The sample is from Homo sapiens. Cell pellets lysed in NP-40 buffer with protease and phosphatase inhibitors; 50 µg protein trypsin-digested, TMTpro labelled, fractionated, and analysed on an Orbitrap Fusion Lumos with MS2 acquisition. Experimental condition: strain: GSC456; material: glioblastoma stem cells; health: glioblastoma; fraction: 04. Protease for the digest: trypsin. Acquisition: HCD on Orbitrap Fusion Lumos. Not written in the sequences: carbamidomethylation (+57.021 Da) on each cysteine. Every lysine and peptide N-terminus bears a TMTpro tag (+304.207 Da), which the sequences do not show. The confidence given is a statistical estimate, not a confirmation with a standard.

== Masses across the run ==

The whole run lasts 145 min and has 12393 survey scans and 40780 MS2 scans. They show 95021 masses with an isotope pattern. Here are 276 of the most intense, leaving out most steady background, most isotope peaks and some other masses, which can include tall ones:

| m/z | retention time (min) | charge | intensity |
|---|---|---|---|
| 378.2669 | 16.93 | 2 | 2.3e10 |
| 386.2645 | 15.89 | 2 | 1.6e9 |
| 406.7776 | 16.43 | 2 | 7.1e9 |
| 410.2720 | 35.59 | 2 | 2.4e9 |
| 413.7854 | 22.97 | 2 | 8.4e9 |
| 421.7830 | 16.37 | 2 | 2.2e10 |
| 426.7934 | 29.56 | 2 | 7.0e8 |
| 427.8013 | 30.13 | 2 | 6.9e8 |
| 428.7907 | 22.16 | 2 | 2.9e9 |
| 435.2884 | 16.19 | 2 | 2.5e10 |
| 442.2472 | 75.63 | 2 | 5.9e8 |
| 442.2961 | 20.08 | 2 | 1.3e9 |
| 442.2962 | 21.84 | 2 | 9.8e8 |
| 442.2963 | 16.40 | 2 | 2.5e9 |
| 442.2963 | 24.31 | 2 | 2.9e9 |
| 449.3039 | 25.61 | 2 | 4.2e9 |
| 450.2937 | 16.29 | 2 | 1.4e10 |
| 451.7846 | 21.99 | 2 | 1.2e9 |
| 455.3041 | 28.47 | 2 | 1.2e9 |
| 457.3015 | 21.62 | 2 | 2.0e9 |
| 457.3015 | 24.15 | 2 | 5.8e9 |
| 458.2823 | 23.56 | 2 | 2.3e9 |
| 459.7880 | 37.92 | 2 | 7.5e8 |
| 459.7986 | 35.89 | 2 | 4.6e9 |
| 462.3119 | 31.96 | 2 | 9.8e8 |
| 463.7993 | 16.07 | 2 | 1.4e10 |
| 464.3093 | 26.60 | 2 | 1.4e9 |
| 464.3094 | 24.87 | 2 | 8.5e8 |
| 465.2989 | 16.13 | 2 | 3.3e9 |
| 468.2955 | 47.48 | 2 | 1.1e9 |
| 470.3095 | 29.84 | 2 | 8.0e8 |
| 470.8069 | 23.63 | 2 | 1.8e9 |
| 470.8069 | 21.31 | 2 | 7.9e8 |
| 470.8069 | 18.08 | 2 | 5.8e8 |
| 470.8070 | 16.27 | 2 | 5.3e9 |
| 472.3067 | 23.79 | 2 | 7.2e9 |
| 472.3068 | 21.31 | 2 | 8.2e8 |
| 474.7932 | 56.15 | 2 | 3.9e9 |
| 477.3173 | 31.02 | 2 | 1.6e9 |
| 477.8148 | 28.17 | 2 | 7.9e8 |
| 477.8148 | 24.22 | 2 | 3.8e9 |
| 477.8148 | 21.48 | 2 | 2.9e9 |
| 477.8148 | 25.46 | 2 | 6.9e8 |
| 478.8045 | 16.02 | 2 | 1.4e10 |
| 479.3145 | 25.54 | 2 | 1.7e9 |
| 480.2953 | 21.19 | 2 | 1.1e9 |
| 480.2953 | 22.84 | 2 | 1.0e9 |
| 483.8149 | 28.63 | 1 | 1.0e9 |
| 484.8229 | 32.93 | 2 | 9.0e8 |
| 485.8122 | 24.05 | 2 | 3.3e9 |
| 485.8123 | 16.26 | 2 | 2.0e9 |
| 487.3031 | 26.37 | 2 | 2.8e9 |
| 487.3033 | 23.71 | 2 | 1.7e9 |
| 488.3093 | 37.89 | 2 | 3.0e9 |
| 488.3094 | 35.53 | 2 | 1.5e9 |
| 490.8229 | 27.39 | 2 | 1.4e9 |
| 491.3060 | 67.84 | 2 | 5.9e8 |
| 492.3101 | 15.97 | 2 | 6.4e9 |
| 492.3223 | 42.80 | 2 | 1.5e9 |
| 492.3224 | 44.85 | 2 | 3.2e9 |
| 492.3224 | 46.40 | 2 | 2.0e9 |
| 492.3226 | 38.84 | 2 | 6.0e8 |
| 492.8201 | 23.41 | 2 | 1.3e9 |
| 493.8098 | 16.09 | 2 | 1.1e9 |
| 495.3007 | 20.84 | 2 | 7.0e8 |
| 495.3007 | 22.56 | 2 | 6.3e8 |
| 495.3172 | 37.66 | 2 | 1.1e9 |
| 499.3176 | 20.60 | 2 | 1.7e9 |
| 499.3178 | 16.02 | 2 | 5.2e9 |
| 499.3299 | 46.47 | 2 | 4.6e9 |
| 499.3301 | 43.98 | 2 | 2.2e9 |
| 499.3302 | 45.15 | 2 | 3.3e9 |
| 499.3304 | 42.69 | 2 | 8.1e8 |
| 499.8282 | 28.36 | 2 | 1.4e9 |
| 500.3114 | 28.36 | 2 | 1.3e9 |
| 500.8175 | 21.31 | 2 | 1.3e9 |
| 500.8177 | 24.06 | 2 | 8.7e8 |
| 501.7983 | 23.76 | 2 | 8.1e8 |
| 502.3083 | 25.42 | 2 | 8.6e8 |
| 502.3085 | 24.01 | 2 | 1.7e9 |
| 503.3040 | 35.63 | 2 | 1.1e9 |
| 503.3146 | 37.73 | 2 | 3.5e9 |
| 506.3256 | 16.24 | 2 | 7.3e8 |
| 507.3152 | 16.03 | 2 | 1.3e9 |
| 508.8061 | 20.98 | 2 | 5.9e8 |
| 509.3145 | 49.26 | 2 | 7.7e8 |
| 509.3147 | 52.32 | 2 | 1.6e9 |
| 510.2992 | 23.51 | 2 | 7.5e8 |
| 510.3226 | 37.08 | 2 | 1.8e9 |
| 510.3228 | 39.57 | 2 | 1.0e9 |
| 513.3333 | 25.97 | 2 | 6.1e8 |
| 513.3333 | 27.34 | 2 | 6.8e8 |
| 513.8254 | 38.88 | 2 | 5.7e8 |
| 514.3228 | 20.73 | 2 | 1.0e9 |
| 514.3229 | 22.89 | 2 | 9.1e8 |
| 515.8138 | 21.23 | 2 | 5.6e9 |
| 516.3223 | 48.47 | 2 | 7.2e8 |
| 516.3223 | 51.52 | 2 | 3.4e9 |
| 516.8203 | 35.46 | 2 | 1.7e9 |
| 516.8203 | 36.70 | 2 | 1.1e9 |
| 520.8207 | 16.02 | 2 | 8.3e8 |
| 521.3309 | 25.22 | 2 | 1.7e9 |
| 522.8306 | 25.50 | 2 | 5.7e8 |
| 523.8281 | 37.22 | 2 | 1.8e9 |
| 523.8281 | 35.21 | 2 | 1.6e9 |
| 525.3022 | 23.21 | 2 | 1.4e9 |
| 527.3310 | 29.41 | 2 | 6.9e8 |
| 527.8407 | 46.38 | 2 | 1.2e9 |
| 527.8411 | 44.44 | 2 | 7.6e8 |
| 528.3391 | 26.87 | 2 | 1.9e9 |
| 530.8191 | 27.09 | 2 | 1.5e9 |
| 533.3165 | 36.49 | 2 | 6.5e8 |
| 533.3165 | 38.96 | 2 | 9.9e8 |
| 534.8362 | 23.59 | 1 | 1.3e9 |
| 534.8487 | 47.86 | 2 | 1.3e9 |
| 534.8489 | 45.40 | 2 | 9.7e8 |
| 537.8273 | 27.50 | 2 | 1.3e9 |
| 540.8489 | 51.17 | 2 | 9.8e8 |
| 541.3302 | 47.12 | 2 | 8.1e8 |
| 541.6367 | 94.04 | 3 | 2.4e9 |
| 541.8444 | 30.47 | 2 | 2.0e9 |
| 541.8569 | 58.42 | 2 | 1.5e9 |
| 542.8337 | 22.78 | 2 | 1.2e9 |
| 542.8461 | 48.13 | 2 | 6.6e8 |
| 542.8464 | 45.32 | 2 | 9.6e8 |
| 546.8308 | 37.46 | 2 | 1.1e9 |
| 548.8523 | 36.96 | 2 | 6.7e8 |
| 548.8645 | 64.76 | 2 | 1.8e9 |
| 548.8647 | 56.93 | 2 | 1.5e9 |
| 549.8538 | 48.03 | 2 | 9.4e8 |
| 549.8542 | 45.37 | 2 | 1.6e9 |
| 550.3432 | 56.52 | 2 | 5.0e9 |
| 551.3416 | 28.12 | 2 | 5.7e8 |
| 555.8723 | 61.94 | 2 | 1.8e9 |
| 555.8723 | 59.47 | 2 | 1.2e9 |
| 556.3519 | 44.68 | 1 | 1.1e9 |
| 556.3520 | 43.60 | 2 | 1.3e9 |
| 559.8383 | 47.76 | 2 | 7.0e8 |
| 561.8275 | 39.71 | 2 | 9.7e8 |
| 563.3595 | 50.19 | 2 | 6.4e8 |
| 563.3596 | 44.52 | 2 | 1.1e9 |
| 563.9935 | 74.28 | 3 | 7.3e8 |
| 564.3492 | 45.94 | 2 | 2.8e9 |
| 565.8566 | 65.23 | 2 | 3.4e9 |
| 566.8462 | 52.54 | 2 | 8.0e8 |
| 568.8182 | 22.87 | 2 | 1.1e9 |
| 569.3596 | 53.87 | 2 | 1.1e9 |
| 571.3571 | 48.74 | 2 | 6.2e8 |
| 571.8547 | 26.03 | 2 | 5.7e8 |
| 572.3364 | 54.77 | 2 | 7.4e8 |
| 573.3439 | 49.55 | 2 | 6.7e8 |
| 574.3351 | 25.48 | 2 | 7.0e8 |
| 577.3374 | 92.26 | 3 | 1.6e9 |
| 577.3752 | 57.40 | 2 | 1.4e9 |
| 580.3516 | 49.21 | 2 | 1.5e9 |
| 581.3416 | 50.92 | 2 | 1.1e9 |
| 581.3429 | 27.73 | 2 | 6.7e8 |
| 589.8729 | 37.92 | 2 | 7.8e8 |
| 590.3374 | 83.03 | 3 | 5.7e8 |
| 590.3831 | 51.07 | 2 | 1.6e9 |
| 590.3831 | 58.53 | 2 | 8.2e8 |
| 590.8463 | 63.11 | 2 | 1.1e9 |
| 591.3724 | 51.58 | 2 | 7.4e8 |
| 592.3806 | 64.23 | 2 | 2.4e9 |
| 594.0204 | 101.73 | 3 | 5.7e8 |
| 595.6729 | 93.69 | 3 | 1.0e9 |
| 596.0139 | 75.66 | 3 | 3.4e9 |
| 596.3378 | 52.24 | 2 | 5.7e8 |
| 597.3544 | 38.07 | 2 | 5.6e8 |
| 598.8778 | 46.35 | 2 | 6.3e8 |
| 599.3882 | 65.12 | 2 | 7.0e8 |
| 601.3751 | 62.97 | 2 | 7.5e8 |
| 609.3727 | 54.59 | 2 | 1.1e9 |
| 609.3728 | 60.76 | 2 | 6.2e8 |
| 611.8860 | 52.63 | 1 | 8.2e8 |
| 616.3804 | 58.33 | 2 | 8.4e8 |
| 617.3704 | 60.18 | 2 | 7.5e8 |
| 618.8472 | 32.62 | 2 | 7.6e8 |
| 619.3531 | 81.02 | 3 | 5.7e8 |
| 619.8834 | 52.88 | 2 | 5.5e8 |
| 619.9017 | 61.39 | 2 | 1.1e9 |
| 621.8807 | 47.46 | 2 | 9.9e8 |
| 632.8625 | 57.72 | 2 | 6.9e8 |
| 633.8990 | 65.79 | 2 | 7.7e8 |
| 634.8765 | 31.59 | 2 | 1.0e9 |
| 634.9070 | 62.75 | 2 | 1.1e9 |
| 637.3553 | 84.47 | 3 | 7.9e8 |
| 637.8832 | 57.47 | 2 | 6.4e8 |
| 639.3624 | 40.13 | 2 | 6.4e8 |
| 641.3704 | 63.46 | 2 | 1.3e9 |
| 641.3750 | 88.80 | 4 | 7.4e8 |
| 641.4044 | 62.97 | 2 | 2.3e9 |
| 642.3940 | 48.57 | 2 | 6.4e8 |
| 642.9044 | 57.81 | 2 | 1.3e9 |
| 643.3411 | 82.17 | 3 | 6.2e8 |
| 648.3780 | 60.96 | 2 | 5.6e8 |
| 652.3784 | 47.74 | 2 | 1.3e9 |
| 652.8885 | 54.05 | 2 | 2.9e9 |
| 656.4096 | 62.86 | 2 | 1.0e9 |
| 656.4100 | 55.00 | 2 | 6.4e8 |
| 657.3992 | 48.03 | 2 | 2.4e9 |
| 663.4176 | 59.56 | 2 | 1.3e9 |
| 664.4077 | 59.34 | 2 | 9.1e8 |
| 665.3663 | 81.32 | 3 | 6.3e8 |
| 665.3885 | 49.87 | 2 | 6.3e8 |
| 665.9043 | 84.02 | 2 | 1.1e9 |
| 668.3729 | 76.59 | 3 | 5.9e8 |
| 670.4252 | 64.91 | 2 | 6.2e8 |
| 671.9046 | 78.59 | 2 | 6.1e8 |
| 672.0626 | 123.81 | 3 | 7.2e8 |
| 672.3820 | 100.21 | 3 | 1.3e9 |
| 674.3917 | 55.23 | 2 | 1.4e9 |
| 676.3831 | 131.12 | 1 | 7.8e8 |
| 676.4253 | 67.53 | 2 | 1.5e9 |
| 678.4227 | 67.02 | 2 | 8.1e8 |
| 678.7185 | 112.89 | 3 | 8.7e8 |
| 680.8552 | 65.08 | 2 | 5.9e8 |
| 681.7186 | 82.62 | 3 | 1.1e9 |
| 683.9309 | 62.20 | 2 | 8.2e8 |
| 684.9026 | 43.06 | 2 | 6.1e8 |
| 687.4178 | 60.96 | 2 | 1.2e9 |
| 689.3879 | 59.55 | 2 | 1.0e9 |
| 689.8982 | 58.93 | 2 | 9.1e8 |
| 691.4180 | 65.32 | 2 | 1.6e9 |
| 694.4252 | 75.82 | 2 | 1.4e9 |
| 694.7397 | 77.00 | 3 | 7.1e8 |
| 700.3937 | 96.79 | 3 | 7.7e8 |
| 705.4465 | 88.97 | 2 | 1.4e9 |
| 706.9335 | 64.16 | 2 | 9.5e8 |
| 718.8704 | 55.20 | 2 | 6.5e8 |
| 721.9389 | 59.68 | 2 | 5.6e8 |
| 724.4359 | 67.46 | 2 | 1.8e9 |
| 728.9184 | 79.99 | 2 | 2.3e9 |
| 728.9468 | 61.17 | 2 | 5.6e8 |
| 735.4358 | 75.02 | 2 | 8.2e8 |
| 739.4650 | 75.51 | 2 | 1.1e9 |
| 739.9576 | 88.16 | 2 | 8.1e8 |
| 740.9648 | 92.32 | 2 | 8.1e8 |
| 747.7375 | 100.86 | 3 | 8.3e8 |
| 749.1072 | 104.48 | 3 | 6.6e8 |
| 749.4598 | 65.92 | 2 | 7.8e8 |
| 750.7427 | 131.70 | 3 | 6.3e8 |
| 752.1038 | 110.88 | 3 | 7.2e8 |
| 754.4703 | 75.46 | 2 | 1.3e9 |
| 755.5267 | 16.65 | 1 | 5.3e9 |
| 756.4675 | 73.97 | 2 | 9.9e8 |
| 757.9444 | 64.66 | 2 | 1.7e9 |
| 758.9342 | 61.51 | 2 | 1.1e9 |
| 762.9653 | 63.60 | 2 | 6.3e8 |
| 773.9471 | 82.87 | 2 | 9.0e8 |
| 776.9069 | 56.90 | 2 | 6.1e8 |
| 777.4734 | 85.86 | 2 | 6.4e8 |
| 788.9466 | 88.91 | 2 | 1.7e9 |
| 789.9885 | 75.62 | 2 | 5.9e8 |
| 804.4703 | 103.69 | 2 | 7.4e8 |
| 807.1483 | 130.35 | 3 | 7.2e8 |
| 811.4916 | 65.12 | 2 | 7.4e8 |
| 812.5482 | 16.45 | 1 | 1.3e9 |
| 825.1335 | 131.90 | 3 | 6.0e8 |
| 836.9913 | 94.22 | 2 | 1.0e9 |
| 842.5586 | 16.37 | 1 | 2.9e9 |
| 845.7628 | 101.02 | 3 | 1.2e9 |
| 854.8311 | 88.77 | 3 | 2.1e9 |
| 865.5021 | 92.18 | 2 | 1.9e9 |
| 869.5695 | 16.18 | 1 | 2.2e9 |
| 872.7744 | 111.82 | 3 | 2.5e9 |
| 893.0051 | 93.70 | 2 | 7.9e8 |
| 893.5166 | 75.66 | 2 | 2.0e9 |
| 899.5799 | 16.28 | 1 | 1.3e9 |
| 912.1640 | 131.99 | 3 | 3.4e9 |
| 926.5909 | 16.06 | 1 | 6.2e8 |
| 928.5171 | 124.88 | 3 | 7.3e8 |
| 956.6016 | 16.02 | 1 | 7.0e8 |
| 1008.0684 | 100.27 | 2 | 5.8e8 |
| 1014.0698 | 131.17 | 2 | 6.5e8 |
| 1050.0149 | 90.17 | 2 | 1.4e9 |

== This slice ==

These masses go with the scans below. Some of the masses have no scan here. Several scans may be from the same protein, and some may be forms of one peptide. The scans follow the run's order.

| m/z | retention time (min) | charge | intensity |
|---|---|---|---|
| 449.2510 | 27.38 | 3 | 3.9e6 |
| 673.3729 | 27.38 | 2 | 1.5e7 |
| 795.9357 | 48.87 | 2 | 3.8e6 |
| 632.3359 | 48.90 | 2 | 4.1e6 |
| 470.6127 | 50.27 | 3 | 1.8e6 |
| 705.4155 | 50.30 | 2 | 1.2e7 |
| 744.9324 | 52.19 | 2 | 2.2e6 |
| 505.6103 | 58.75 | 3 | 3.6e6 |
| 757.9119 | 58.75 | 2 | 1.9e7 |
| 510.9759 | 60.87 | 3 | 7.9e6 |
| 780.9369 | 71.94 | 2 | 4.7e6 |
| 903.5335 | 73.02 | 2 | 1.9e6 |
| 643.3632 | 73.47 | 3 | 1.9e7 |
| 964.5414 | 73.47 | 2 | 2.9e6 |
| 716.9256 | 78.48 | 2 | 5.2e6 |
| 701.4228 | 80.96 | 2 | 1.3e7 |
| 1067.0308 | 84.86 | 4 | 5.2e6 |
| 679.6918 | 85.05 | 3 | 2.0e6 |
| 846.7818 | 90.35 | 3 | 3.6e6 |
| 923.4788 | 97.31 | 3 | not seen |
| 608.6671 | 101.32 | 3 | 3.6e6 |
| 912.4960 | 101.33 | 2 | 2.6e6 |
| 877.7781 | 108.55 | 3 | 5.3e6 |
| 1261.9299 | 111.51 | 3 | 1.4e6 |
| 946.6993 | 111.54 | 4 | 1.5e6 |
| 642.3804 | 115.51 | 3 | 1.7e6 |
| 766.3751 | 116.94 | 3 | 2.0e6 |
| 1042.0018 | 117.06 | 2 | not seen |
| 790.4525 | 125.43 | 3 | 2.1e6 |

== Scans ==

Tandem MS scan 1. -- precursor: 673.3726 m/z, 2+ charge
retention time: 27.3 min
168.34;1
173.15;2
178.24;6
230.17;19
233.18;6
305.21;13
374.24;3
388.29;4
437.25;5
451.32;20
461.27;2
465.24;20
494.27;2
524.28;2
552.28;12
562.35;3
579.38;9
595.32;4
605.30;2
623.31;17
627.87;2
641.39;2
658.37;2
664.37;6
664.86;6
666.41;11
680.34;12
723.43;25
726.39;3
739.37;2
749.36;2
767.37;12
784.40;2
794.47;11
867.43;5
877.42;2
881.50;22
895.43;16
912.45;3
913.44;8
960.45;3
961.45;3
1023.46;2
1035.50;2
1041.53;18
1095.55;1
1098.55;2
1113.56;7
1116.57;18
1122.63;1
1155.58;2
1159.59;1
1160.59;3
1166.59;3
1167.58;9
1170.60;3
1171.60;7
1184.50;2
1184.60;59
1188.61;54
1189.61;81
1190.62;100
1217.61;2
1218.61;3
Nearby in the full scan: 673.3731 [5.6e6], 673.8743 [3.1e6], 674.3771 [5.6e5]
Proposed sequence: CSAGSQK - confident
What each peak is: y4 (723.43), y6 (881.50), y1 (451.32), b1 (465.24), b3 (623.31), b6 (895.43), tag ion (305.21), b5 (767.37), b2 (552.28), b4 (680.34), y5 (794.47), y3 (666.41), y2 (579.38), prec-H2O++ (664.37), prec-NH3++ (664.86), a1 (437.25), a6 (867.43), a3 (595.32), y2-NH3 (562.35), b6-H2O (877.42), b3-H2O (605.30), a5 (739.37), a2 (524.28), b5-H2O (749.36)

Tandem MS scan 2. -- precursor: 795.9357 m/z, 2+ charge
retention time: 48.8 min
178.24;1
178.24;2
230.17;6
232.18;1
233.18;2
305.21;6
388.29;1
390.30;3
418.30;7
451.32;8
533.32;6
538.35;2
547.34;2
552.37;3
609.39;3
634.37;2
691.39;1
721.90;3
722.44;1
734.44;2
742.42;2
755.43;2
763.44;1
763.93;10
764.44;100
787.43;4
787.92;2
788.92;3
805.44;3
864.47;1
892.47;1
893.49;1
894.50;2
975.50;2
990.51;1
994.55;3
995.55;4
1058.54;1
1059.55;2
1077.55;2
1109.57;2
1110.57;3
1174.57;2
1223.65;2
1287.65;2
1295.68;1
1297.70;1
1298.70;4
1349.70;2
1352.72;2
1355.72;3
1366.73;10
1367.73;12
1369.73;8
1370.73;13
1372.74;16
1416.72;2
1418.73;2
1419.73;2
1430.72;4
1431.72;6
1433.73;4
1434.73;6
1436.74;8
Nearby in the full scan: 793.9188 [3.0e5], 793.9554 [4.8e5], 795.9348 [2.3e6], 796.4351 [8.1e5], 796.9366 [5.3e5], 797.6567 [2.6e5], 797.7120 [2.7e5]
Proposed sequence: LDTGNSM(+15.99)TK - probable
What each peak is: prec-CH4SO++ (763.93), y1 (451.32), b1 (418.30), tag ion (305.21), b2 (533.32), y2 (552.37), b5 (805.44), y7-CH4SO (994.55), a1 (390.30), y8-CH4SO (1109.57), b3 (634.37), b7-CH4SO (975.50), b6 (892.47), y7 (1058.54), y4-CH4SO (722.44), b4 (691.39), a6 (864.47)

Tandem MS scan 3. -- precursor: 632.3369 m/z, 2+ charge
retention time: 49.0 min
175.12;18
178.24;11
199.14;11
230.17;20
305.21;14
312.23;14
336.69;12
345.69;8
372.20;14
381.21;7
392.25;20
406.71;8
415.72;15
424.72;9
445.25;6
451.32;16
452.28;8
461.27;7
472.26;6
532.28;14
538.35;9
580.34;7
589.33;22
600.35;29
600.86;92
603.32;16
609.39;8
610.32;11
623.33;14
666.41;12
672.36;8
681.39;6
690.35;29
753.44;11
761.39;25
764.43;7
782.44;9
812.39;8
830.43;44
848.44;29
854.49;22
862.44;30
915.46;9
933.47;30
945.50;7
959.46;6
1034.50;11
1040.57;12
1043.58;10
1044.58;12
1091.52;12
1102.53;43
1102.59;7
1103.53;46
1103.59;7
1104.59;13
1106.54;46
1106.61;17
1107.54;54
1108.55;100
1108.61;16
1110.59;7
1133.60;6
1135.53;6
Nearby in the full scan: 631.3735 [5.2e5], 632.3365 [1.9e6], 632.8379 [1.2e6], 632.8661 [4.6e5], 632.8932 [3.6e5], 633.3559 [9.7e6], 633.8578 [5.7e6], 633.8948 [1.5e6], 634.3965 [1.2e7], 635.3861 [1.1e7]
Proposed sequence: FQTTYGSR - probable
What each peak is: y1 (175.12), tag ion (305.21), prec-H2O++ (623.33), b4 (782.44), y7 (812.39), b1 (452.28), b5 (945.50), b4-H2O (764.43), b2 (580.34), b3 (681.39)

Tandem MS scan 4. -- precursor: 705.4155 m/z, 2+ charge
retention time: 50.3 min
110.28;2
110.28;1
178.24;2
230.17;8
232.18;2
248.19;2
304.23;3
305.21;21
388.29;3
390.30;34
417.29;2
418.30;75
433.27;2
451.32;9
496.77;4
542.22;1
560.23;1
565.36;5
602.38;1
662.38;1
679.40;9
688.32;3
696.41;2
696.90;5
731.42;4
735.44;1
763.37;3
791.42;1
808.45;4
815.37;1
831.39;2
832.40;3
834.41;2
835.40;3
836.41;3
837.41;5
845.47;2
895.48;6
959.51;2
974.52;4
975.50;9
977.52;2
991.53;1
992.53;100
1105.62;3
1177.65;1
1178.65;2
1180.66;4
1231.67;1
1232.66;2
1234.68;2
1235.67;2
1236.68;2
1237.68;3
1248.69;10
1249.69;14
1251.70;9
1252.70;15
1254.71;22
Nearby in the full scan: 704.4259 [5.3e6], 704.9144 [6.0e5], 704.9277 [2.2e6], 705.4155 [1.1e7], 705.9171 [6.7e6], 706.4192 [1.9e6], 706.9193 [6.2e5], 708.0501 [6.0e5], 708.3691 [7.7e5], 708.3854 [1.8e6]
Proposed sequence: IPSENNK - confident
What each peak is: y6 (992.53), b1 (418.30), a1 (390.30), tag ion (305.21), y1 (451.32), y6-NH3 (975.50), y3 (679.40), y5 (895.48), y2 (565.36), prec-NH3++ (696.90), y4 (808.45), y6-H2O (974.52), b4 (731.42), y6++ (496.77), b5 (845.47), prec-H2O++ (696.41), b6 (959.51), y3-NH3 (662.38), int(PSENN) (542.22), b3 (602.38), y4-NH3 (791.42)

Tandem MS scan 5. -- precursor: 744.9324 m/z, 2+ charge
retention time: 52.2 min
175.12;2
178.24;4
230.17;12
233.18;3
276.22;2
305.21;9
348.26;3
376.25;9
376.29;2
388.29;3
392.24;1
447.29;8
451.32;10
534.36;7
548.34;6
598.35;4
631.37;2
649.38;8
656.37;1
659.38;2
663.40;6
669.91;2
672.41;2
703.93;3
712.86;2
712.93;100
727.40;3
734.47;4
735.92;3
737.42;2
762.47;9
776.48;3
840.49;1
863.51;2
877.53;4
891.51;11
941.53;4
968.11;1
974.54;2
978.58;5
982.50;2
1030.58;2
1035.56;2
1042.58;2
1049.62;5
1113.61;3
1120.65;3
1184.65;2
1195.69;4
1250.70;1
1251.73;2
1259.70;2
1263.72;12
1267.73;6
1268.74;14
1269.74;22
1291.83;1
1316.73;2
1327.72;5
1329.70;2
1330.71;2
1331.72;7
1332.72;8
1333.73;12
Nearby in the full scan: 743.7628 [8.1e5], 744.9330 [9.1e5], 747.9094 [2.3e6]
Proposed sequence: AATTIEM(+15.99)K - confident
What each peak is: prec-CH4SO++ (712.93), b6 (891.51), y1 (451.32), b1 (376.25), tag ion (305.21), b5 (762.47), b2 (447.29), b4 (649.38), y2-CH4SO (534.36), y3-CH4SO (663.40), b3 (548.34), y7-CH4SO (1049.62), y6-CH4SO (978.58), y2 (598.35), y5 (941.53), y5-CH4SO (877.53), a5 (734.47), y7 (1113.61), y3 (727.40), prec-H2O++ (735.92), a1 (348.26), y4-CH4SO (776.48), a6 (863.51), b7-CH4SO (974.54), y6 (1042.58), b4-H2O (631.37), y4 (840.49)

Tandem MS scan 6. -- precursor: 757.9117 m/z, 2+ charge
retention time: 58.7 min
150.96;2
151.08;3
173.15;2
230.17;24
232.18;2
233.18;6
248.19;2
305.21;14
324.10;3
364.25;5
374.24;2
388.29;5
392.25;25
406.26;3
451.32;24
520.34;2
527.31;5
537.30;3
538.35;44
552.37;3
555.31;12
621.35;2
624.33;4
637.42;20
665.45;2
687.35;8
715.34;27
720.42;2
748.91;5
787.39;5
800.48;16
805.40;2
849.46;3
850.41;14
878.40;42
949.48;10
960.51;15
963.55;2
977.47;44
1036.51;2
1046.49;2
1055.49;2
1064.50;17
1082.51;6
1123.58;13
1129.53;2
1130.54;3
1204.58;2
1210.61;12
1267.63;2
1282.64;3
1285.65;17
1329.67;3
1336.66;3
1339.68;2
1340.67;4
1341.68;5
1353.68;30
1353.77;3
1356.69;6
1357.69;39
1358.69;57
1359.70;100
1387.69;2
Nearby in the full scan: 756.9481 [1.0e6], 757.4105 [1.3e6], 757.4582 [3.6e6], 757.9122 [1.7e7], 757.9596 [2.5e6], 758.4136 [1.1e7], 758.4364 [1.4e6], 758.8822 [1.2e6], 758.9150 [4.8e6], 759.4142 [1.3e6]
Proposed sequence: SYCYVSK - confident
What each peak is: y2 (538.35), b5 (977.47), b4 (878.40), b3 (715.34), b1 (392.25), y1 (451.32), y3 (637.42), b6 (1064.50), y4 (800.48), y5 (960.51), a4 (850.41), tag ion (305.21), y6 (1123.58), b2 (555.31), a5 (949.48), a3 (687.35), a2 (527.31), prec-H2O++ (748.91), a1 (364.25), b2-H2O (537.30), int(YC) (324.10), b6-H2O (1046.49), a6 (1036.51), y2-H2O (520.34)
Probable second peptide in the scan: TQSVEITK, charge 2, m/z 757.46; its peaks: y2 (552.37), b3 (621.35), y3 (665.45), b4 (720.42), b5 (849.46)

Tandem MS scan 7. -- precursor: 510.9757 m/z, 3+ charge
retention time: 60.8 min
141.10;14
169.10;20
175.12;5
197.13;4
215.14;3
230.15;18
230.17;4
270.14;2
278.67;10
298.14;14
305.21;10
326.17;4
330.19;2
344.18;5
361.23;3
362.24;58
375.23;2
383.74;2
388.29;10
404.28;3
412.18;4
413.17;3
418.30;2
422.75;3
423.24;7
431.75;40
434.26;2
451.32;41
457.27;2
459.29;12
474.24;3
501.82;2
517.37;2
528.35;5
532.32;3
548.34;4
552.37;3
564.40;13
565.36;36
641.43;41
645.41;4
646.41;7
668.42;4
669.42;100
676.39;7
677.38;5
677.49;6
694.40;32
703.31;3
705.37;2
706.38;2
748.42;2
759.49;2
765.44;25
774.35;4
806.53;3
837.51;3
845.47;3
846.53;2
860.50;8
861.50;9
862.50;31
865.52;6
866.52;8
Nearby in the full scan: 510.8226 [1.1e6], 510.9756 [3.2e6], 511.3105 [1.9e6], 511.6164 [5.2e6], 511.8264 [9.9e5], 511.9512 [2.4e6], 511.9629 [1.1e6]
Proposed sequence: GPPLPAENK - confident
What each peak is: b4 (669.42), b1 (362.24), y1 (451.32), a4 (641.43), y5++ (431.75), y2 (565.36), y3 (694.40), y5 (862.50), y4 (765.44), int(PA) (169.10), int(PAE) (298.14), int(PA-CO) (141.10), b2 (459.29), tag ion (305.21), y5-NH3++ (423.24), y3-H2O (676.39), a3 (528.35), y3-NH3 (677.38), int(PAEN) (412.18), y2-NH3 (548.34), y5-NH3 (845.47), y5-H2O++ (422.75), b6 (837.51), y4-NH3 (748.42)

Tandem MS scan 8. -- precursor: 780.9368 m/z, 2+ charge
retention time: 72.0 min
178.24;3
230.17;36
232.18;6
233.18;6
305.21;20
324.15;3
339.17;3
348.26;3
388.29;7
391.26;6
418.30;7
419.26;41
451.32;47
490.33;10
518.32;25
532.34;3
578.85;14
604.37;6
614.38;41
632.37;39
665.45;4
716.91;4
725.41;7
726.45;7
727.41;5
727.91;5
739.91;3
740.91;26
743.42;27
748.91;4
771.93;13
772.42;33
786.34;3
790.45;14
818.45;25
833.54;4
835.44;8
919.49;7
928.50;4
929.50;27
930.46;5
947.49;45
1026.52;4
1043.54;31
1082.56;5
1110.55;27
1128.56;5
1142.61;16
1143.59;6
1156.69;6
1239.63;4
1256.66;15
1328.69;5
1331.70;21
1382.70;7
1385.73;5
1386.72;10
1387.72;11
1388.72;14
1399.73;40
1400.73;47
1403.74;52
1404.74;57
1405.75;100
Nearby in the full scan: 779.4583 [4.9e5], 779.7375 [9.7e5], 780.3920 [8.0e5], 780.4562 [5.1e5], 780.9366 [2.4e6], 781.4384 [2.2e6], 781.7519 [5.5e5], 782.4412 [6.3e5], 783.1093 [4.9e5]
Proposed sequence: NVNWEYK - confident
What each peak is: y1 (451.32), b5 (947.49), b1 (419.26), y2 (614.38), b3 (632.37), prec-NH3++ (772.42), y5 (1043.54), y4 (929.50), b6 (1110.55), y3 (743.42), b2 (518.32), b4 (818.45), tag ion (305.21), y6 (1142.61), a4 (790.45), prec-H2O++ (771.93), a2 (490.33), a5 (919.49), y3-H2O (725.41), a3 (604.37), a1 (391.26), a6 (1082.56), b5-NH3 (930.46), y5-NH3 (1026.52)
Probable second peptide in the scan: LNTSDFQK, charge 2, m/z 780.95; its peaks: b2 (532.34), y3 (726.45), b5 (835.44), y5 (928.50), y7 (1143.59)

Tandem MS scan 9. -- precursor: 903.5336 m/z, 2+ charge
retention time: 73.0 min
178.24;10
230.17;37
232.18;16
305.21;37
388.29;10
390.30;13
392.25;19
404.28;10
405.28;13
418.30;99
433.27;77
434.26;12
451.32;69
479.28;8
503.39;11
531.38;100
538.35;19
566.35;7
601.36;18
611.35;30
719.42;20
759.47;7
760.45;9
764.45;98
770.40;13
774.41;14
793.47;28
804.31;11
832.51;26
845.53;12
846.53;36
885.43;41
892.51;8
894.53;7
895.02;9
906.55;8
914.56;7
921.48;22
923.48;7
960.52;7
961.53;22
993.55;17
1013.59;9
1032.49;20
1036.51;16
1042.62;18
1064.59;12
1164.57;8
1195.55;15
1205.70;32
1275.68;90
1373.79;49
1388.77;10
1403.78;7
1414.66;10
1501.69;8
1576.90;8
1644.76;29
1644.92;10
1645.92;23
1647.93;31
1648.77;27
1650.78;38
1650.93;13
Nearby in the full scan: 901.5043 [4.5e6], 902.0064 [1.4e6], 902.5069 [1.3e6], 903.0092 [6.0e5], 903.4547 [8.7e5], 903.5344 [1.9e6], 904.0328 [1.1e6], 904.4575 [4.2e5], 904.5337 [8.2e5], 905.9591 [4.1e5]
Proposed sequence: LIPNATQPESK - confident
What each peak is: b2 (531.38), b1 (418.30), y4 (764.45), y9 (1275.68), y1 (451.32), tag ion (305.21), y2 (538.35), b7 (1042.62), y6 (993.55), a1 (390.30), y7 (1064.59), a2 (503.39), y10 (1388.77), prec-NH3++ (895.02), y5 (892.51), b6 (914.56), prec-H2O++ (894.53)

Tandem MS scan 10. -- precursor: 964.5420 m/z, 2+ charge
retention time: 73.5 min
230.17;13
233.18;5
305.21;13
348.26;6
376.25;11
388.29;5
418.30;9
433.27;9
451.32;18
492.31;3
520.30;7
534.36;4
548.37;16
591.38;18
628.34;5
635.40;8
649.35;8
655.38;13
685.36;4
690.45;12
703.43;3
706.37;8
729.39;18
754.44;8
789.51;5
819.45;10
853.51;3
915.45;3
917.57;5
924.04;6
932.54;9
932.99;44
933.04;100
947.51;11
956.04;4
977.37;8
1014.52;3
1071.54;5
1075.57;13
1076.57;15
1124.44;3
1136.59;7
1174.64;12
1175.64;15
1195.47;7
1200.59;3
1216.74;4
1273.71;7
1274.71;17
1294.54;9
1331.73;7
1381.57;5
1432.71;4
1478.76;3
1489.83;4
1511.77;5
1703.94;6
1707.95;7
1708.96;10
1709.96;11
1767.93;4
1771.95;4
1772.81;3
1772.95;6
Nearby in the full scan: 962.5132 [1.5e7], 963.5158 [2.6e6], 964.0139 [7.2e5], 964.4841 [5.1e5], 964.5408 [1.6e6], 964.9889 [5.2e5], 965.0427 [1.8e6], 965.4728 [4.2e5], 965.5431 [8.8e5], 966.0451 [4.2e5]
Proposed sequence: AGSEGLQQVVGM(+15.99)K - confident
What each peak is: y3-CH4SO (591.38), y1 (451.32), b9 13C (1175.64), b8 13C (1076.57), b8 (1075.57), tag ion (305.21), y3 (655.38), y4-CH4SO (690.45), b9 (1174.64), b1 (376.25), b7 (947.51), b6 (819.45), prec-CH4SO++ (932.54), b2 (433.27), b4 (649.35), y4 (754.44), b5 (706.37), b10 (1273.71), b3 (520.30), a1 (348.26), y6-CH4SO (917.57), y5-CH4SO (789.51), prec-NH3++ (956.04), y2-CH4SO (534.36), a3 (492.31), y5 (853.51)
Probable second peptide in the scan: QSFTM(+15.99)VADTPENLR, charge 2, m/z 964.99; its peaks: y5 (628.34), y6 (729.39), b5 (915.45), b6 (1014.52), b8 (1200.59)

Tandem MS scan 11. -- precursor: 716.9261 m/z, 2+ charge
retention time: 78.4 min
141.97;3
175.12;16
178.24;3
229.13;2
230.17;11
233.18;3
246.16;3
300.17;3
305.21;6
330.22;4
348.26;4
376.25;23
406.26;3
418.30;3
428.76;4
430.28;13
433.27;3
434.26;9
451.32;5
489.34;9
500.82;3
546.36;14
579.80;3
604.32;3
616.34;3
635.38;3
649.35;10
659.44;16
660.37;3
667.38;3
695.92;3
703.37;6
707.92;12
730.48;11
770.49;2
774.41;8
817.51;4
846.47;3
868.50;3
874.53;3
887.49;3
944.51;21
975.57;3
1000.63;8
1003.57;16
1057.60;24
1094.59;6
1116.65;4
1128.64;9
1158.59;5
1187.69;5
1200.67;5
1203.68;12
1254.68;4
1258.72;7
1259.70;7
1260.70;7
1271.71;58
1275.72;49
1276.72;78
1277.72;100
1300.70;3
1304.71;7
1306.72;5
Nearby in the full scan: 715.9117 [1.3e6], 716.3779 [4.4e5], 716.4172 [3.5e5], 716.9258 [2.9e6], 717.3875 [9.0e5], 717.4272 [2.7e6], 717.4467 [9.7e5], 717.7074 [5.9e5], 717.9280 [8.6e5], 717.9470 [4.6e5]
Proposed sequence: ALGLASGELAAR - confident
What each peak is: y11 (1057.60), b1 (376.25), y10 (944.51), b4 (659.44), y1 (175.12), b8 (1003.57), b3 (546.36), y4 (430.28), prec-H2O++ (707.92), b5 (730.48), b2 (489.34), y8 (774.41), y7 (703.37), tag ion (305.21), b10 (1187.69), a1 (348.26), b9 (1116.65), b6 (817.51), a8 (975.57), y9 (887.49), b7 (874.53), y2 (246.16), y6 (616.34), y3-NH3 (300.17), y2-NH3 (229.13)

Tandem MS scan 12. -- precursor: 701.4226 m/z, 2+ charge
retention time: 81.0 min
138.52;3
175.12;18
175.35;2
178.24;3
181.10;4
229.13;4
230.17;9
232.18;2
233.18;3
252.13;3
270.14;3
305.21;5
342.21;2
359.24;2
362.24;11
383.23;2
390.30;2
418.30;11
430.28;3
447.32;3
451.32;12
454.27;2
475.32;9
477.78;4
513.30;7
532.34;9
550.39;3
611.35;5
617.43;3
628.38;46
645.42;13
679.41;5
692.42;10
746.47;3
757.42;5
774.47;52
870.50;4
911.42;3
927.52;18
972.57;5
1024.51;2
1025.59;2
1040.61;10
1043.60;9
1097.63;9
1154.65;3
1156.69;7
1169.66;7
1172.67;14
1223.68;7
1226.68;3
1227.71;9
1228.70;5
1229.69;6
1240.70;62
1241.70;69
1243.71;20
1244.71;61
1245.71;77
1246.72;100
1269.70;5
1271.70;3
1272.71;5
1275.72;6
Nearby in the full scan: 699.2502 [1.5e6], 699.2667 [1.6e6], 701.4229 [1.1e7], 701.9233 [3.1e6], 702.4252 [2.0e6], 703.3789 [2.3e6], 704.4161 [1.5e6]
Proposed sequence: GLGLEPTALAR - confident
What each peak is: b5 (774.47), y6 (628.38), y1 (175.12), y9 (927.52), b4 (645.42), b1 (362.24), y10 (1040.61), prec-H2O++ (692.42), b2 (475.32), b8 (1043.60), b3 (532.34), b9 (1156.69), y7 (757.42), tag ion (305.21), b7 (972.57), y6-NH3 (611.35), y8 (870.50), y2-NH3 (229.13), a5 (746.47), int(PTA-H2O) (252.13), a4 (617.43), y4 (430.28), a2 (447.32), int(PTA) (270.14), y3 (359.24), int(PTALA) (454.27), y3-NH3 (342.21), int(PTAL) (383.23), b8-H2O (1025.59)

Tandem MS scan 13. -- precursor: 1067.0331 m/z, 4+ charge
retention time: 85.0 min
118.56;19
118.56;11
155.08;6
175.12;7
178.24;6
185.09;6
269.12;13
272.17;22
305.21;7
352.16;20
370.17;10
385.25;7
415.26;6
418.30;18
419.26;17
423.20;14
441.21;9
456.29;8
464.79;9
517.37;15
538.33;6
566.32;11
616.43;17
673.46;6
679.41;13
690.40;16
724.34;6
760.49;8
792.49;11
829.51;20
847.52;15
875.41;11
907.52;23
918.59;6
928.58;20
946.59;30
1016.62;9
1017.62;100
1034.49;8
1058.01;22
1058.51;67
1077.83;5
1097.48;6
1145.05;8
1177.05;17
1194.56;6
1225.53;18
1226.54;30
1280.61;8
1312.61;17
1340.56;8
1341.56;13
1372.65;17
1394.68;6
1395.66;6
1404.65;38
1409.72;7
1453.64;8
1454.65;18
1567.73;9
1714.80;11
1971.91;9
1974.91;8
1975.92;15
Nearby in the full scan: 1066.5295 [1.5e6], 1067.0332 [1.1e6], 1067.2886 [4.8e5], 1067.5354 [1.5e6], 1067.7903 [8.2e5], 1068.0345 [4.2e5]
Proposed sequence: IVVGSSVAPGNTAPSPSSPTSPTSDATTSLEM(+15.99)NNPHAIPR - probable
What each peak is: b8 (1017.62), y27++ (1404.65), b7 (946.59), y2 (272.17), b7-H2O (928.58), b6-H2O (829.51), b1 (418.30), y22++ (1177.05), y27-CH4SO++ (1372.65), b3 (616.43), y25++ (1312.61), y6 (690.40), b6 (847.52), b2 (517.37), int(PGN) (269.12), y25+++ (875.41), int(PGNT) (370.17), int(PGNTA) (441.21), y31-NH3++ (1567.73), y22-CH4SO++ (1145.05), b5 (760.49), y19++ (1034.49), y25-CH4SO++ (1280.61), y4 (456.29), y1 (175.12), y3 (385.25), tag ion (305.21), y12 (1394.68), a7 (918.59), b4 (673.46), y27-H2O++ (1395.66), y10 (1194.56), int(PG) (155.08), int(PS) (185.09)

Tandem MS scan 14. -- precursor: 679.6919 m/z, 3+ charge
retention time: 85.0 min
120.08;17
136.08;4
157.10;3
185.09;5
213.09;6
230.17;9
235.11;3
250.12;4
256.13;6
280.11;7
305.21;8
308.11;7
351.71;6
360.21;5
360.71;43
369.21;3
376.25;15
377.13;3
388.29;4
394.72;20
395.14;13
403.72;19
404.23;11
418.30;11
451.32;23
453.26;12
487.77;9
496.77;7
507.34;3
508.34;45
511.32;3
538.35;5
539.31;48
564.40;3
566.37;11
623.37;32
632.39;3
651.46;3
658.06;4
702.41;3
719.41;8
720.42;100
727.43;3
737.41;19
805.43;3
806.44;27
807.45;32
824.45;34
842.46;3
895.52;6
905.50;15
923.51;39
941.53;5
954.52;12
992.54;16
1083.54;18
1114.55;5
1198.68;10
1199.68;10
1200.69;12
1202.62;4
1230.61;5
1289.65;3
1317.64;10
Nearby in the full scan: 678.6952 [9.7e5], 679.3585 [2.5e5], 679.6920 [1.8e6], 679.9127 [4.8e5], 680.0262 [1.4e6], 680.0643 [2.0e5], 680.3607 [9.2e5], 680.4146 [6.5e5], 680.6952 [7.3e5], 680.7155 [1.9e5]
Proposed sequence: AYPTSVCFSPDGK - confident
What each peak is: y4 (720.42), b2 (539.31), y2 (508.34), y4++ (360.71), b6 (923.51), b5 (824.45), y3 (623.37), y5 (807.45), b5-H2O (806.44), y1 (451.32), b4 (737.41), b7 (1083.54), imm(F) (120.08), b1 (376.25), b6-H2O (905.50), int(CFS) (395.14), y6 (954.52), y5++ (404.23), b9 (1317.64), b4-H2O (719.41), tag ion (305.21), int(CF-CO) (280.11), int(CF) (308.11), y4-H2O++ (351.71), a6 (895.52), int(PD) (213.09), int(SP) (185.09), b8 (1230.61), y7 (1114.55), a8 (1202.62), imm(Y) (136.08), y4-H2O (702.41), int(SP-CO) (157.10), int(FS) (235.11), a9 (1289.65), int(CFS-H2O) (377.13), a2 (511.32)

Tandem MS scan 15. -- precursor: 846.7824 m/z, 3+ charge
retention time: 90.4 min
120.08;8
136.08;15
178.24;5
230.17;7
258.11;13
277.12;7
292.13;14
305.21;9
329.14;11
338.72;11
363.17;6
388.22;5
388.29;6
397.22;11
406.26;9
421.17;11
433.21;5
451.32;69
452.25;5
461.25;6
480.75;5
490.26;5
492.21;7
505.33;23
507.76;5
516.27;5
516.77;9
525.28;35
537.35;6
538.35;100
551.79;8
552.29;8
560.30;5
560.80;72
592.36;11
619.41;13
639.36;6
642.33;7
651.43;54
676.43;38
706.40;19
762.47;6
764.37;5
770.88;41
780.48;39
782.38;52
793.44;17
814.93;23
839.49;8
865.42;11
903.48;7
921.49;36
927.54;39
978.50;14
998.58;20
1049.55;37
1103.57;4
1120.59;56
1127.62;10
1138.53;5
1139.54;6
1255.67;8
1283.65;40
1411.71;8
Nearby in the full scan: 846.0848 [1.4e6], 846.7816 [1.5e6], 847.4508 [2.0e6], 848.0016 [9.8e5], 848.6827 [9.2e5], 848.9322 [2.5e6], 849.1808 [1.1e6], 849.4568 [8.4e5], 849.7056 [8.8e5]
Proposed sequence: TVSNSQQAYQEAFEISK - confident
What each peak is: y2 (538.35), y1 (451.32), b8 (1120.59), y3 (651.43), b9 (1283.65), y4 (780.48), y5 (927.54), b7 (1049.55), b6 (921.49), b2 (505.33), y6 (998.58), b4 (706.40), b5 (793.44), imm(Y) (136.08), int(YQ) (292.13), int(QE) (258.11), int(QEA) (329.14), b3 (592.36), int(YQE) (421.17), y7 (1127.62), b1 (406.26), tag ion (305.21), imm(F) (120.08), b10 (1411.71), b6-H2O (903.48), int(AYQE) (492.21), int(FE) (277.12), int(QAY) (363.17), y4-H2O (762.47), b8-NH3 (1103.57)

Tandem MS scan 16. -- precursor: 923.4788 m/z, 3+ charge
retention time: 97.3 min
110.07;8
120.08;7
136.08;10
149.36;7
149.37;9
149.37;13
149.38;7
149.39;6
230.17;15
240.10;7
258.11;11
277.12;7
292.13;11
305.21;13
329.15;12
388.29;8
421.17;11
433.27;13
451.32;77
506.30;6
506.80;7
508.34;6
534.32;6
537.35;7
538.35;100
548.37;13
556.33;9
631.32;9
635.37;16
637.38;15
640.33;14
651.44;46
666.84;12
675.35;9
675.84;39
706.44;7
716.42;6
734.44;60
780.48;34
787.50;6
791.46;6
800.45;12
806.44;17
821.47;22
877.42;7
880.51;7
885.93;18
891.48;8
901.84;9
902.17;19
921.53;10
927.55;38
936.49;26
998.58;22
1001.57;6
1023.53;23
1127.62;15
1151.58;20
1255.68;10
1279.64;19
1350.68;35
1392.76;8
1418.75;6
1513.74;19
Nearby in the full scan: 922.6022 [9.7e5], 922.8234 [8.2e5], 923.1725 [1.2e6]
Relative to scan 15, the neutral mass is about 230.09 Da heavier. Shared peaks include scan 15's y1, y2, y3, y4, y5, y6 and y7. Moved by the same mass: that scan's b4 to 936.49 (b6 here), b5 to 1023.53 (b7 here), b6 to 1151.58 (b8 here), b7 to 1279.64 (b9 here), b8 to 1350.68 (b10 here).
Proposed sequence: QTTVSN(+0.98)SQQAYQEAFEISK - confident
What each peak is: y2 (538.35), y1 (451.32), b4 (734.44), y3 (651.44), y5 (927.55), b10 (1350.68), y4 (780.48), b6 (936.49), b7 (1023.53), b5 (821.47), y6 (998.58), b8 (1151.58), b11 (1513.74), b9 (1279.64), b3 (635.37), y7 (1127.62), tag ion (305.21), b1 (433.27), int(QEA) (329.15), int(YQE) (421.17), int(QE) (258.11), int(YQ) (292.13), imm(Y) (136.08), y8 (1255.68), int(FE) (277.12), int(QE-H2O) (240.10), a4 (706.44), imm(F) (120.08), b2 (534.32), b4-H2O (716.42), y9 (1418.75)

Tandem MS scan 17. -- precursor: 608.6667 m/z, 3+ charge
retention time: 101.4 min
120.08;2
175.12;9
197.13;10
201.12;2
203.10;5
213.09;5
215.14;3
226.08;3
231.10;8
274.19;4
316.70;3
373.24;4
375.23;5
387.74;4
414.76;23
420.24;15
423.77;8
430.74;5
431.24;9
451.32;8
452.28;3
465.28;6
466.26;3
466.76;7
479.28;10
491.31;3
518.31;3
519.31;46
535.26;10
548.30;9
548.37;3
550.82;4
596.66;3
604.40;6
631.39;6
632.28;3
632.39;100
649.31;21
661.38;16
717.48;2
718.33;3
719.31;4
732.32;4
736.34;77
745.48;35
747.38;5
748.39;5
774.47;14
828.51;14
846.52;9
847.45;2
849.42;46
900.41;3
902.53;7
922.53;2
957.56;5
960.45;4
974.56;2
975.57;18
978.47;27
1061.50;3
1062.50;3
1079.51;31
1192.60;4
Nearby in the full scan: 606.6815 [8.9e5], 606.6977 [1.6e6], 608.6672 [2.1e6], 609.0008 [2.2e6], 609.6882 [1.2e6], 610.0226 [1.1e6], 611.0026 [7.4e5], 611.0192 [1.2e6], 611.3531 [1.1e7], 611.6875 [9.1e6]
Proposed sequence: DVLLTELSNCTVR - confident
What each peak is: b3 (632.39), y6 (736.34), b2 (519.31), y7 (849.42), b4 (745.48), y9 (1079.51), y8 (978.47), y5 (649.31), b6 (975.57), b1 (420.24), b5-H2O (828.51), y4 (535.26), int(LT-H2O) (197.13), y1 (175.12), b5 (846.52), int(TE) (231.10), a3 (604.40), b6-H2O (957.56), y3 (375.23), int(TE-CO) (203.10), int(TE-H2O) (213.09), y8-H2O (960.45), y2 (274.19), y6-NH3 (719.31), y10 (1192.60), int(LT) (215.14), a2 (491.31), y9-NH3 (1062.50), y6-H2O (718.33), y9-H2O (1061.50), y5-NH3 (632.28), int(LS) (201.12), a4 (717.48)

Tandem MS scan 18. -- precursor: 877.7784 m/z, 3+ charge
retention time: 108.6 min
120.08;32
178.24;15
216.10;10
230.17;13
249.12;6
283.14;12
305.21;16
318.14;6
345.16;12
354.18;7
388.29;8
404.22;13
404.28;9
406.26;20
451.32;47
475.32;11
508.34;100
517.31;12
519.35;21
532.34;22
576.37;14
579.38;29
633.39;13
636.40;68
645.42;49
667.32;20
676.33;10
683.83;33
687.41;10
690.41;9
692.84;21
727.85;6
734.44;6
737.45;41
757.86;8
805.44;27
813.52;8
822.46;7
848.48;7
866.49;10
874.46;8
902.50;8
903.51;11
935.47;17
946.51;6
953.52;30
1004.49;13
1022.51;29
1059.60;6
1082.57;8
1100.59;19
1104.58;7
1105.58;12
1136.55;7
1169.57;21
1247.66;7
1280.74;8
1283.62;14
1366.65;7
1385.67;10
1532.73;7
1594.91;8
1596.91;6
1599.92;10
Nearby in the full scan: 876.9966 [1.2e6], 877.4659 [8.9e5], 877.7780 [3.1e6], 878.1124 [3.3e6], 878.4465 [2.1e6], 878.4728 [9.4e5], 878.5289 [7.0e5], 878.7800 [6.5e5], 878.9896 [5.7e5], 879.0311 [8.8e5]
Proposed sequence: unidentified

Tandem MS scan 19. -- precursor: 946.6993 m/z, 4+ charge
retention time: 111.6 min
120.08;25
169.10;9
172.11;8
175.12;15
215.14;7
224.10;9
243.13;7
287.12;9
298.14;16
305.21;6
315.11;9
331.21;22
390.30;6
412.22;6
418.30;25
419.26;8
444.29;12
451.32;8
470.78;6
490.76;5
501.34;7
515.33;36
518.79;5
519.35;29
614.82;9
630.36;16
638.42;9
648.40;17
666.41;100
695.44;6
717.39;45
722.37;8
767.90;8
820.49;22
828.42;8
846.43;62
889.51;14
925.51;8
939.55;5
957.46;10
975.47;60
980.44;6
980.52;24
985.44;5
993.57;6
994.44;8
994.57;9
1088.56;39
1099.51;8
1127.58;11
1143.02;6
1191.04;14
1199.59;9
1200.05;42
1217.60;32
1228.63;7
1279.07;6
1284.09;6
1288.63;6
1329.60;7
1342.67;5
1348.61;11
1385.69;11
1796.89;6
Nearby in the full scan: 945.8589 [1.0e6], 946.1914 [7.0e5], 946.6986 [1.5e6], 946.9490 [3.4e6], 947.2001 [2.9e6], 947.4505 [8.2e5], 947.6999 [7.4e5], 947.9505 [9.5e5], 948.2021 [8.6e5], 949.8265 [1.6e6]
Proposed sequence: ITFPGCFTNTCCSHPLSNPAELEESDALGVR - confident
What each peak is: b3 (666.41), y8 (846.43), y9 (975.47), y7 (717.39), b18++ (1200.05), y10 (1088.56), y5 (515.33), y11 (1217.60), b2 (519.35), b1 (418.30), imm(F) (120.08), b6 (980.52), y3 (331.21), b5 (820.49), b3-H2O (648.40), y6 (630.36), int(PAE) (298.14), y1 (175.12), b18-H2O++ (1191.04), y4 (444.29), b21++ (1348.61), y13 (1385.69), b7 (1127.58), y9-H2O (957.46), int(PA) (169.10), a3 (638.42), y11-H2O (1199.59), int(PGC) (315.11), b16++ (1099.51), b14++ (994.44), y8-H2O (828.42), int(EL-CO) (215.14), int(EL) (243.13), b8 (1228.63), b2-H2O (501.34), tag ion (305.21), y12 (1288.63), y17 (1796.89), b20++ (1284.09), int(PLSN) (412.22), b17++ (1143.02), a1 (390.30), b9 (1342.67), b14-H2O++ (985.44)

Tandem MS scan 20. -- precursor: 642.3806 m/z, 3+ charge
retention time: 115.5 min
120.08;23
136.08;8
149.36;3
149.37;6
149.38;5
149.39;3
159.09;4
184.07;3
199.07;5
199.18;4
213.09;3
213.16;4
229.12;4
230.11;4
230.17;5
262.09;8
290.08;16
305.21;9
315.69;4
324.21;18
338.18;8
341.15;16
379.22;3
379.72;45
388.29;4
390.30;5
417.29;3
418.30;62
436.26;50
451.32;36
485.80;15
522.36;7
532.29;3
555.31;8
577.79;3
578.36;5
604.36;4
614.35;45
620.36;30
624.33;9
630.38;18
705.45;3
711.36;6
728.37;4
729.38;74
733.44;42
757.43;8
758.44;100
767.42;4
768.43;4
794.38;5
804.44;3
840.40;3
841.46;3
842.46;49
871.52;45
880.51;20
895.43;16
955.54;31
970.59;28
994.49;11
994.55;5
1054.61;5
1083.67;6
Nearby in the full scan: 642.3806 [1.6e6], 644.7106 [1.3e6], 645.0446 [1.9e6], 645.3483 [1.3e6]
Proposed sequence: IPDQLVILDM(+31.99)K - probable
What each peak is: b4 (758.44), y3 (729.38), b1 (418.30), y4 (842.46), b5 (871.52), y2 (614.35), y1 (451.32), y5 (955.54), b6 (970.59), b3 (630.38), int(PDQ) (341.15), tag ion (305.21), b7 (1083.67), y3-H2O (711.36), a1 (390.30), y6 (1054.61), int(LD) (229.12), int(LV) (213.16), int(PD) (213.09)

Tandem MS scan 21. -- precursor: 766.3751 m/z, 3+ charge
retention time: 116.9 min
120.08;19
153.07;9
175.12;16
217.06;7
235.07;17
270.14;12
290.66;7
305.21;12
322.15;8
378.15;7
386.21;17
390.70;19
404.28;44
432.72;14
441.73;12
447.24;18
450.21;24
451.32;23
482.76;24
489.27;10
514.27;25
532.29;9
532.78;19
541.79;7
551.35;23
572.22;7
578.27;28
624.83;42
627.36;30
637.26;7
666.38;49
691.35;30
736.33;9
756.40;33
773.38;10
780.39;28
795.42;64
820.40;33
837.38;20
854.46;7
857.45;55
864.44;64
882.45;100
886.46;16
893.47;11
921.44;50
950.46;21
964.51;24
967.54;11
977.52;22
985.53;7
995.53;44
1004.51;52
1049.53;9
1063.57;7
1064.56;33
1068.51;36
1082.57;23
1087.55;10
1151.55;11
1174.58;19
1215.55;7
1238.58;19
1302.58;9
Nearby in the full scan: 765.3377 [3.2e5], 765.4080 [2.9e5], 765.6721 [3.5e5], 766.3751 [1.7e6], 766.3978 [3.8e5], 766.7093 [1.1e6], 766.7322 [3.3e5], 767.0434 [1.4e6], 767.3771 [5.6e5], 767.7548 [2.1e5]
Proposed sequence: VFDESLSM(+15.99)FTELQQM(+15.99)R - confident
What each peak is: b5 (882.45), b4 (795.42), b5-H2O (864.44), y7-CH4SO (857.45), y8-CH4SO (1004.51), y7 (921.44), b3 (666.38), b6 (995.53), b1 (404.28), y8 (1068.51), y6-CH4SO (756.40), b7-H2O (1064.56), y6 (820.40), y5 (691.35), y5-CH4SO (627.36), y4 (578.27), y4-CH4SO (514.27), y3 (450.21), b2 (551.35), b7 (1082.57), b6-H2O (977.52), y10-CH4SO (1238.58), imm(F) (120.08), int(SM(+15.99)) (235.07), y3-CH4SO (386.21), y1 (175.12), tag ion (305.21), a6 (967.54), y9-CH4SO (1151.55), y2-NH3++ (153.07), y10 (1302.58), y2 (322.15), int(SM(+15.99)-H2O) (217.06), y9 (1215.55), a5 (854.46)
Probable second peptide in the scan: QM(+15.99)AEIAVNAVLTVADM(+15.99)ER, charge 3, m/z 766.40; its peaks: y5 (637.26), y6 (736.33), b4 (780.39), y7 (837.38), b5 (893.47), y8 (950.46), b6 (964.51), y9 (1049.53), b7 (1063.57)

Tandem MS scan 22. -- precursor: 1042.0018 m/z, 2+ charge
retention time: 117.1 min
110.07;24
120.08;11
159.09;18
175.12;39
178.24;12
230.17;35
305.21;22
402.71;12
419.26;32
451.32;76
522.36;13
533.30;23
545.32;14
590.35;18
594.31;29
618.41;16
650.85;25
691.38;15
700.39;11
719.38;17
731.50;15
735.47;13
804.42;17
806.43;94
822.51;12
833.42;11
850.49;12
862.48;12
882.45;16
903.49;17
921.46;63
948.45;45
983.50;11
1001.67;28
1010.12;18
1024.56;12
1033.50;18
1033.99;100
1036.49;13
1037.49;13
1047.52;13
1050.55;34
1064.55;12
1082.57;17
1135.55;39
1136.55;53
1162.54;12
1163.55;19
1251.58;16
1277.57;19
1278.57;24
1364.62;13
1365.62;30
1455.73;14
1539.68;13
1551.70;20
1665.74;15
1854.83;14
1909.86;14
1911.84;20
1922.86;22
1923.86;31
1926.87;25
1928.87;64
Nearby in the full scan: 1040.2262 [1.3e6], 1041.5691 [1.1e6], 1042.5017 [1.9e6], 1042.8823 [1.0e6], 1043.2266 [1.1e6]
Proposed sequence: NNWNDVDDFNWLAR - confident
What each peak is: y6 (806.43), y7 (921.46), y9 13C (1136.55), b5 (948.45), y1 (175.12), y9 (1135.55), b1 (419.26), b8 13C (1278.57), b2 (533.30), tag ion (305.21), b8 (1277.57), imm(W) (159.09), b3 (719.38), a3 (691.38), y4 (545.32), b6 (1047.52), y8 13C (1037.49), y8 (1036.49), y11 (1364.62), b7 (1162.54), b4 (833.42), imm(F) (120.08)

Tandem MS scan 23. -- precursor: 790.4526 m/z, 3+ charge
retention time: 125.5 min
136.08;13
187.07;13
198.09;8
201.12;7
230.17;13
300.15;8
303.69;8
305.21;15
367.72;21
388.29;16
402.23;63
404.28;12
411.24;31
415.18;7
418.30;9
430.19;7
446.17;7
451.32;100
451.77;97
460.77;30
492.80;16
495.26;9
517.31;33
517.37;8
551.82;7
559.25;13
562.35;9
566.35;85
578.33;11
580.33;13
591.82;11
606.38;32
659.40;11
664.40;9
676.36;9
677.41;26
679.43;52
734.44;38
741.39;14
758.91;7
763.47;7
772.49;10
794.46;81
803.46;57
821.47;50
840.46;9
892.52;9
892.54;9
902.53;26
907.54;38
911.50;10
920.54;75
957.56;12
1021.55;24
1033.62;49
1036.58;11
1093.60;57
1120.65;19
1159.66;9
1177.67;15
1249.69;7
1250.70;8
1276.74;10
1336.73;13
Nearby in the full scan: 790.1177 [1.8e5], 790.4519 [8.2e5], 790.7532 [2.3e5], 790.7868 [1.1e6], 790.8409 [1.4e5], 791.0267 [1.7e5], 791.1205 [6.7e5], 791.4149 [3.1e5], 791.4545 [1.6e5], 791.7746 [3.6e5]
Proposed sequence: STLQSVISGVGELDLDK - confident
What each peak is: y1 (451.32), y2 (566.35), y4 (794.46), b6 (920.54), y7 (1093.60), b5-H2O (803.46), y3 (679.43), b5 (821.47), b7 (1033.62), y5 (907.54), b4 (734.44), b3 (606.38), b6-H2O (902.53), b8 (1120.65), b9 (1177.67), tag ion (305.21), int(GE) (187.07), y10 (1336.73), y6 (1036.58), b10 (1276.74), b9-H2O (1159.66), a6 (892.54), y9 13C (1250.70), int(GEL) (300.15), int(GELD) (415.18), y9 (1249.69), int(IS) (201.12)

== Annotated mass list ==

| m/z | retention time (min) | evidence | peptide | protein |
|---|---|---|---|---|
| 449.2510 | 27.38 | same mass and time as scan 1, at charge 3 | CSAGSQK | IRGQ |
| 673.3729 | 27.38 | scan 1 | CSAGSQK | IRGQ |
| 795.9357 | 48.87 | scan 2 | LDTGNSM(+15.99)TK | CEP41 |
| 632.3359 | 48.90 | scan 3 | FQTTYGSR | VAMP7 |
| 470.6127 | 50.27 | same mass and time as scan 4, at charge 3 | IPSENNK | VAMP7 |
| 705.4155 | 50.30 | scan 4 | IPSENNK | VAMP7 |
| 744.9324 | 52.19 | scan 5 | AATTIEM(+15.99)K | PPWD1 |
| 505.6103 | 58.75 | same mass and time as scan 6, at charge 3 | SYCYVSK | IDI1 |
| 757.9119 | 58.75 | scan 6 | SYCYVSK | IDI1 |
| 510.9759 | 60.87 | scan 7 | GPPLPAENK | CEP41 |
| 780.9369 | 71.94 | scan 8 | NVNWEYK | PPWD1 |
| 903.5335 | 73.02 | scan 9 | LIPNATQPESK | YWHAB |
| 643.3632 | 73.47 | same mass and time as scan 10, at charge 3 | AGSEGLQQVVGM(+15.99)K | IRGQ |
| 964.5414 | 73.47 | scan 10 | AGSEGLQQVVGM(+15.99)K | IRGQ |
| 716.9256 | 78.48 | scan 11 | ALGLASGELAAR | IRGQ |
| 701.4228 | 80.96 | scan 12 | GLGLEPTALAR | IRGQ |
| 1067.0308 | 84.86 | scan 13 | IVVGSSVAPGNTAPSPSSPTSPTSDATTSLEM(+15.99)NNPHAIPR | NUMB |
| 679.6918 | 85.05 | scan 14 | AYPTSVCFSPDGK | PPWD1 |
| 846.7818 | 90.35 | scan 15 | TVSNSQQAYQEAFEISK | YWHAB |
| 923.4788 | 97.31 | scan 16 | QTTVSN(+0.98)SQQAYQEAFEISK | YWHAB |
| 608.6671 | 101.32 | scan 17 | DVLLTELSNCTVR | TBCC |
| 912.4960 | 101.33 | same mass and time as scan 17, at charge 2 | DVLLTELSNCTVR | TBCC |
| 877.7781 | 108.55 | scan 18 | unknown | - |
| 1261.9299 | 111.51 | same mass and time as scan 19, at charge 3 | ITFPGCFTNTCCSHPLSNPAELEESDALGVR | IDI1 |
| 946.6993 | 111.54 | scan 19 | ITFPGCFTNTCCSHPLSNPAELEESDALGVR | IDI1 |
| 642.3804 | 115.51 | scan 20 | IPDQLVILDM(+31.99)K | TMED10 |
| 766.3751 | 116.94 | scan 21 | VFDESLSM(+15.99)FTELQQM(+15.99)R | PPWD1 |
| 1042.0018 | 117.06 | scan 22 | NNWNDVDDFNWLAR | TBCC |
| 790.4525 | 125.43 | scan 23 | STLQSVISGVGELDLDK | CEP41 |

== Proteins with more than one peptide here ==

- Scans 1, 10, 11 and 12: 4 peptides of Immunity-related GTPase family Q protein (IRGQ, Q8WZA9). These scans cover residues 373-379, 389-401, 519-529 and 533-544 of its 623 residues.
- Scans 2, 7 and 23: 3 peptides of Centrosomal protein of 41 kDa (CEP41, Q9BYV8). These scans cover residues 30-38, 137-153 and 291-299 of its 373 residues.
- Scans 3 and 4: 2 peptides of Vesicle-associated membrane protein 7 (VAMP7, P51809). These scans cover residues 36-42 and 86-93 of its 220 residues.
- Scans 5, 8, 14 and 21: 4 peptides of Peptidylprolyl isomerase domain and WD repeat-containing protein 1 (PPWD1, Q96BP3). These scans cover residues 262-268, 281-293, 317-332 and 415-422 of its 646 residues.
- Scans 6 and 19: 2 peptides of Isopentenyl-diphosphate Delta-isomerase 1 (IDI1, Q13907). These scans cover residues 75-105 and 170-176 of its 227 residues.
- Scans 9, 15 and 16: 3 peptides of 14-3-3 protein beta/alpha (YWHAB, P31946). These scans cover residues 107-117 and 141-159 of its 246 residues.
- Scans 17 and 22: 2 peptides of Tubulin-specific chaperone C (TBCC, Q15814). These scans cover residues 205-217 and 313-326 of its 346 residues.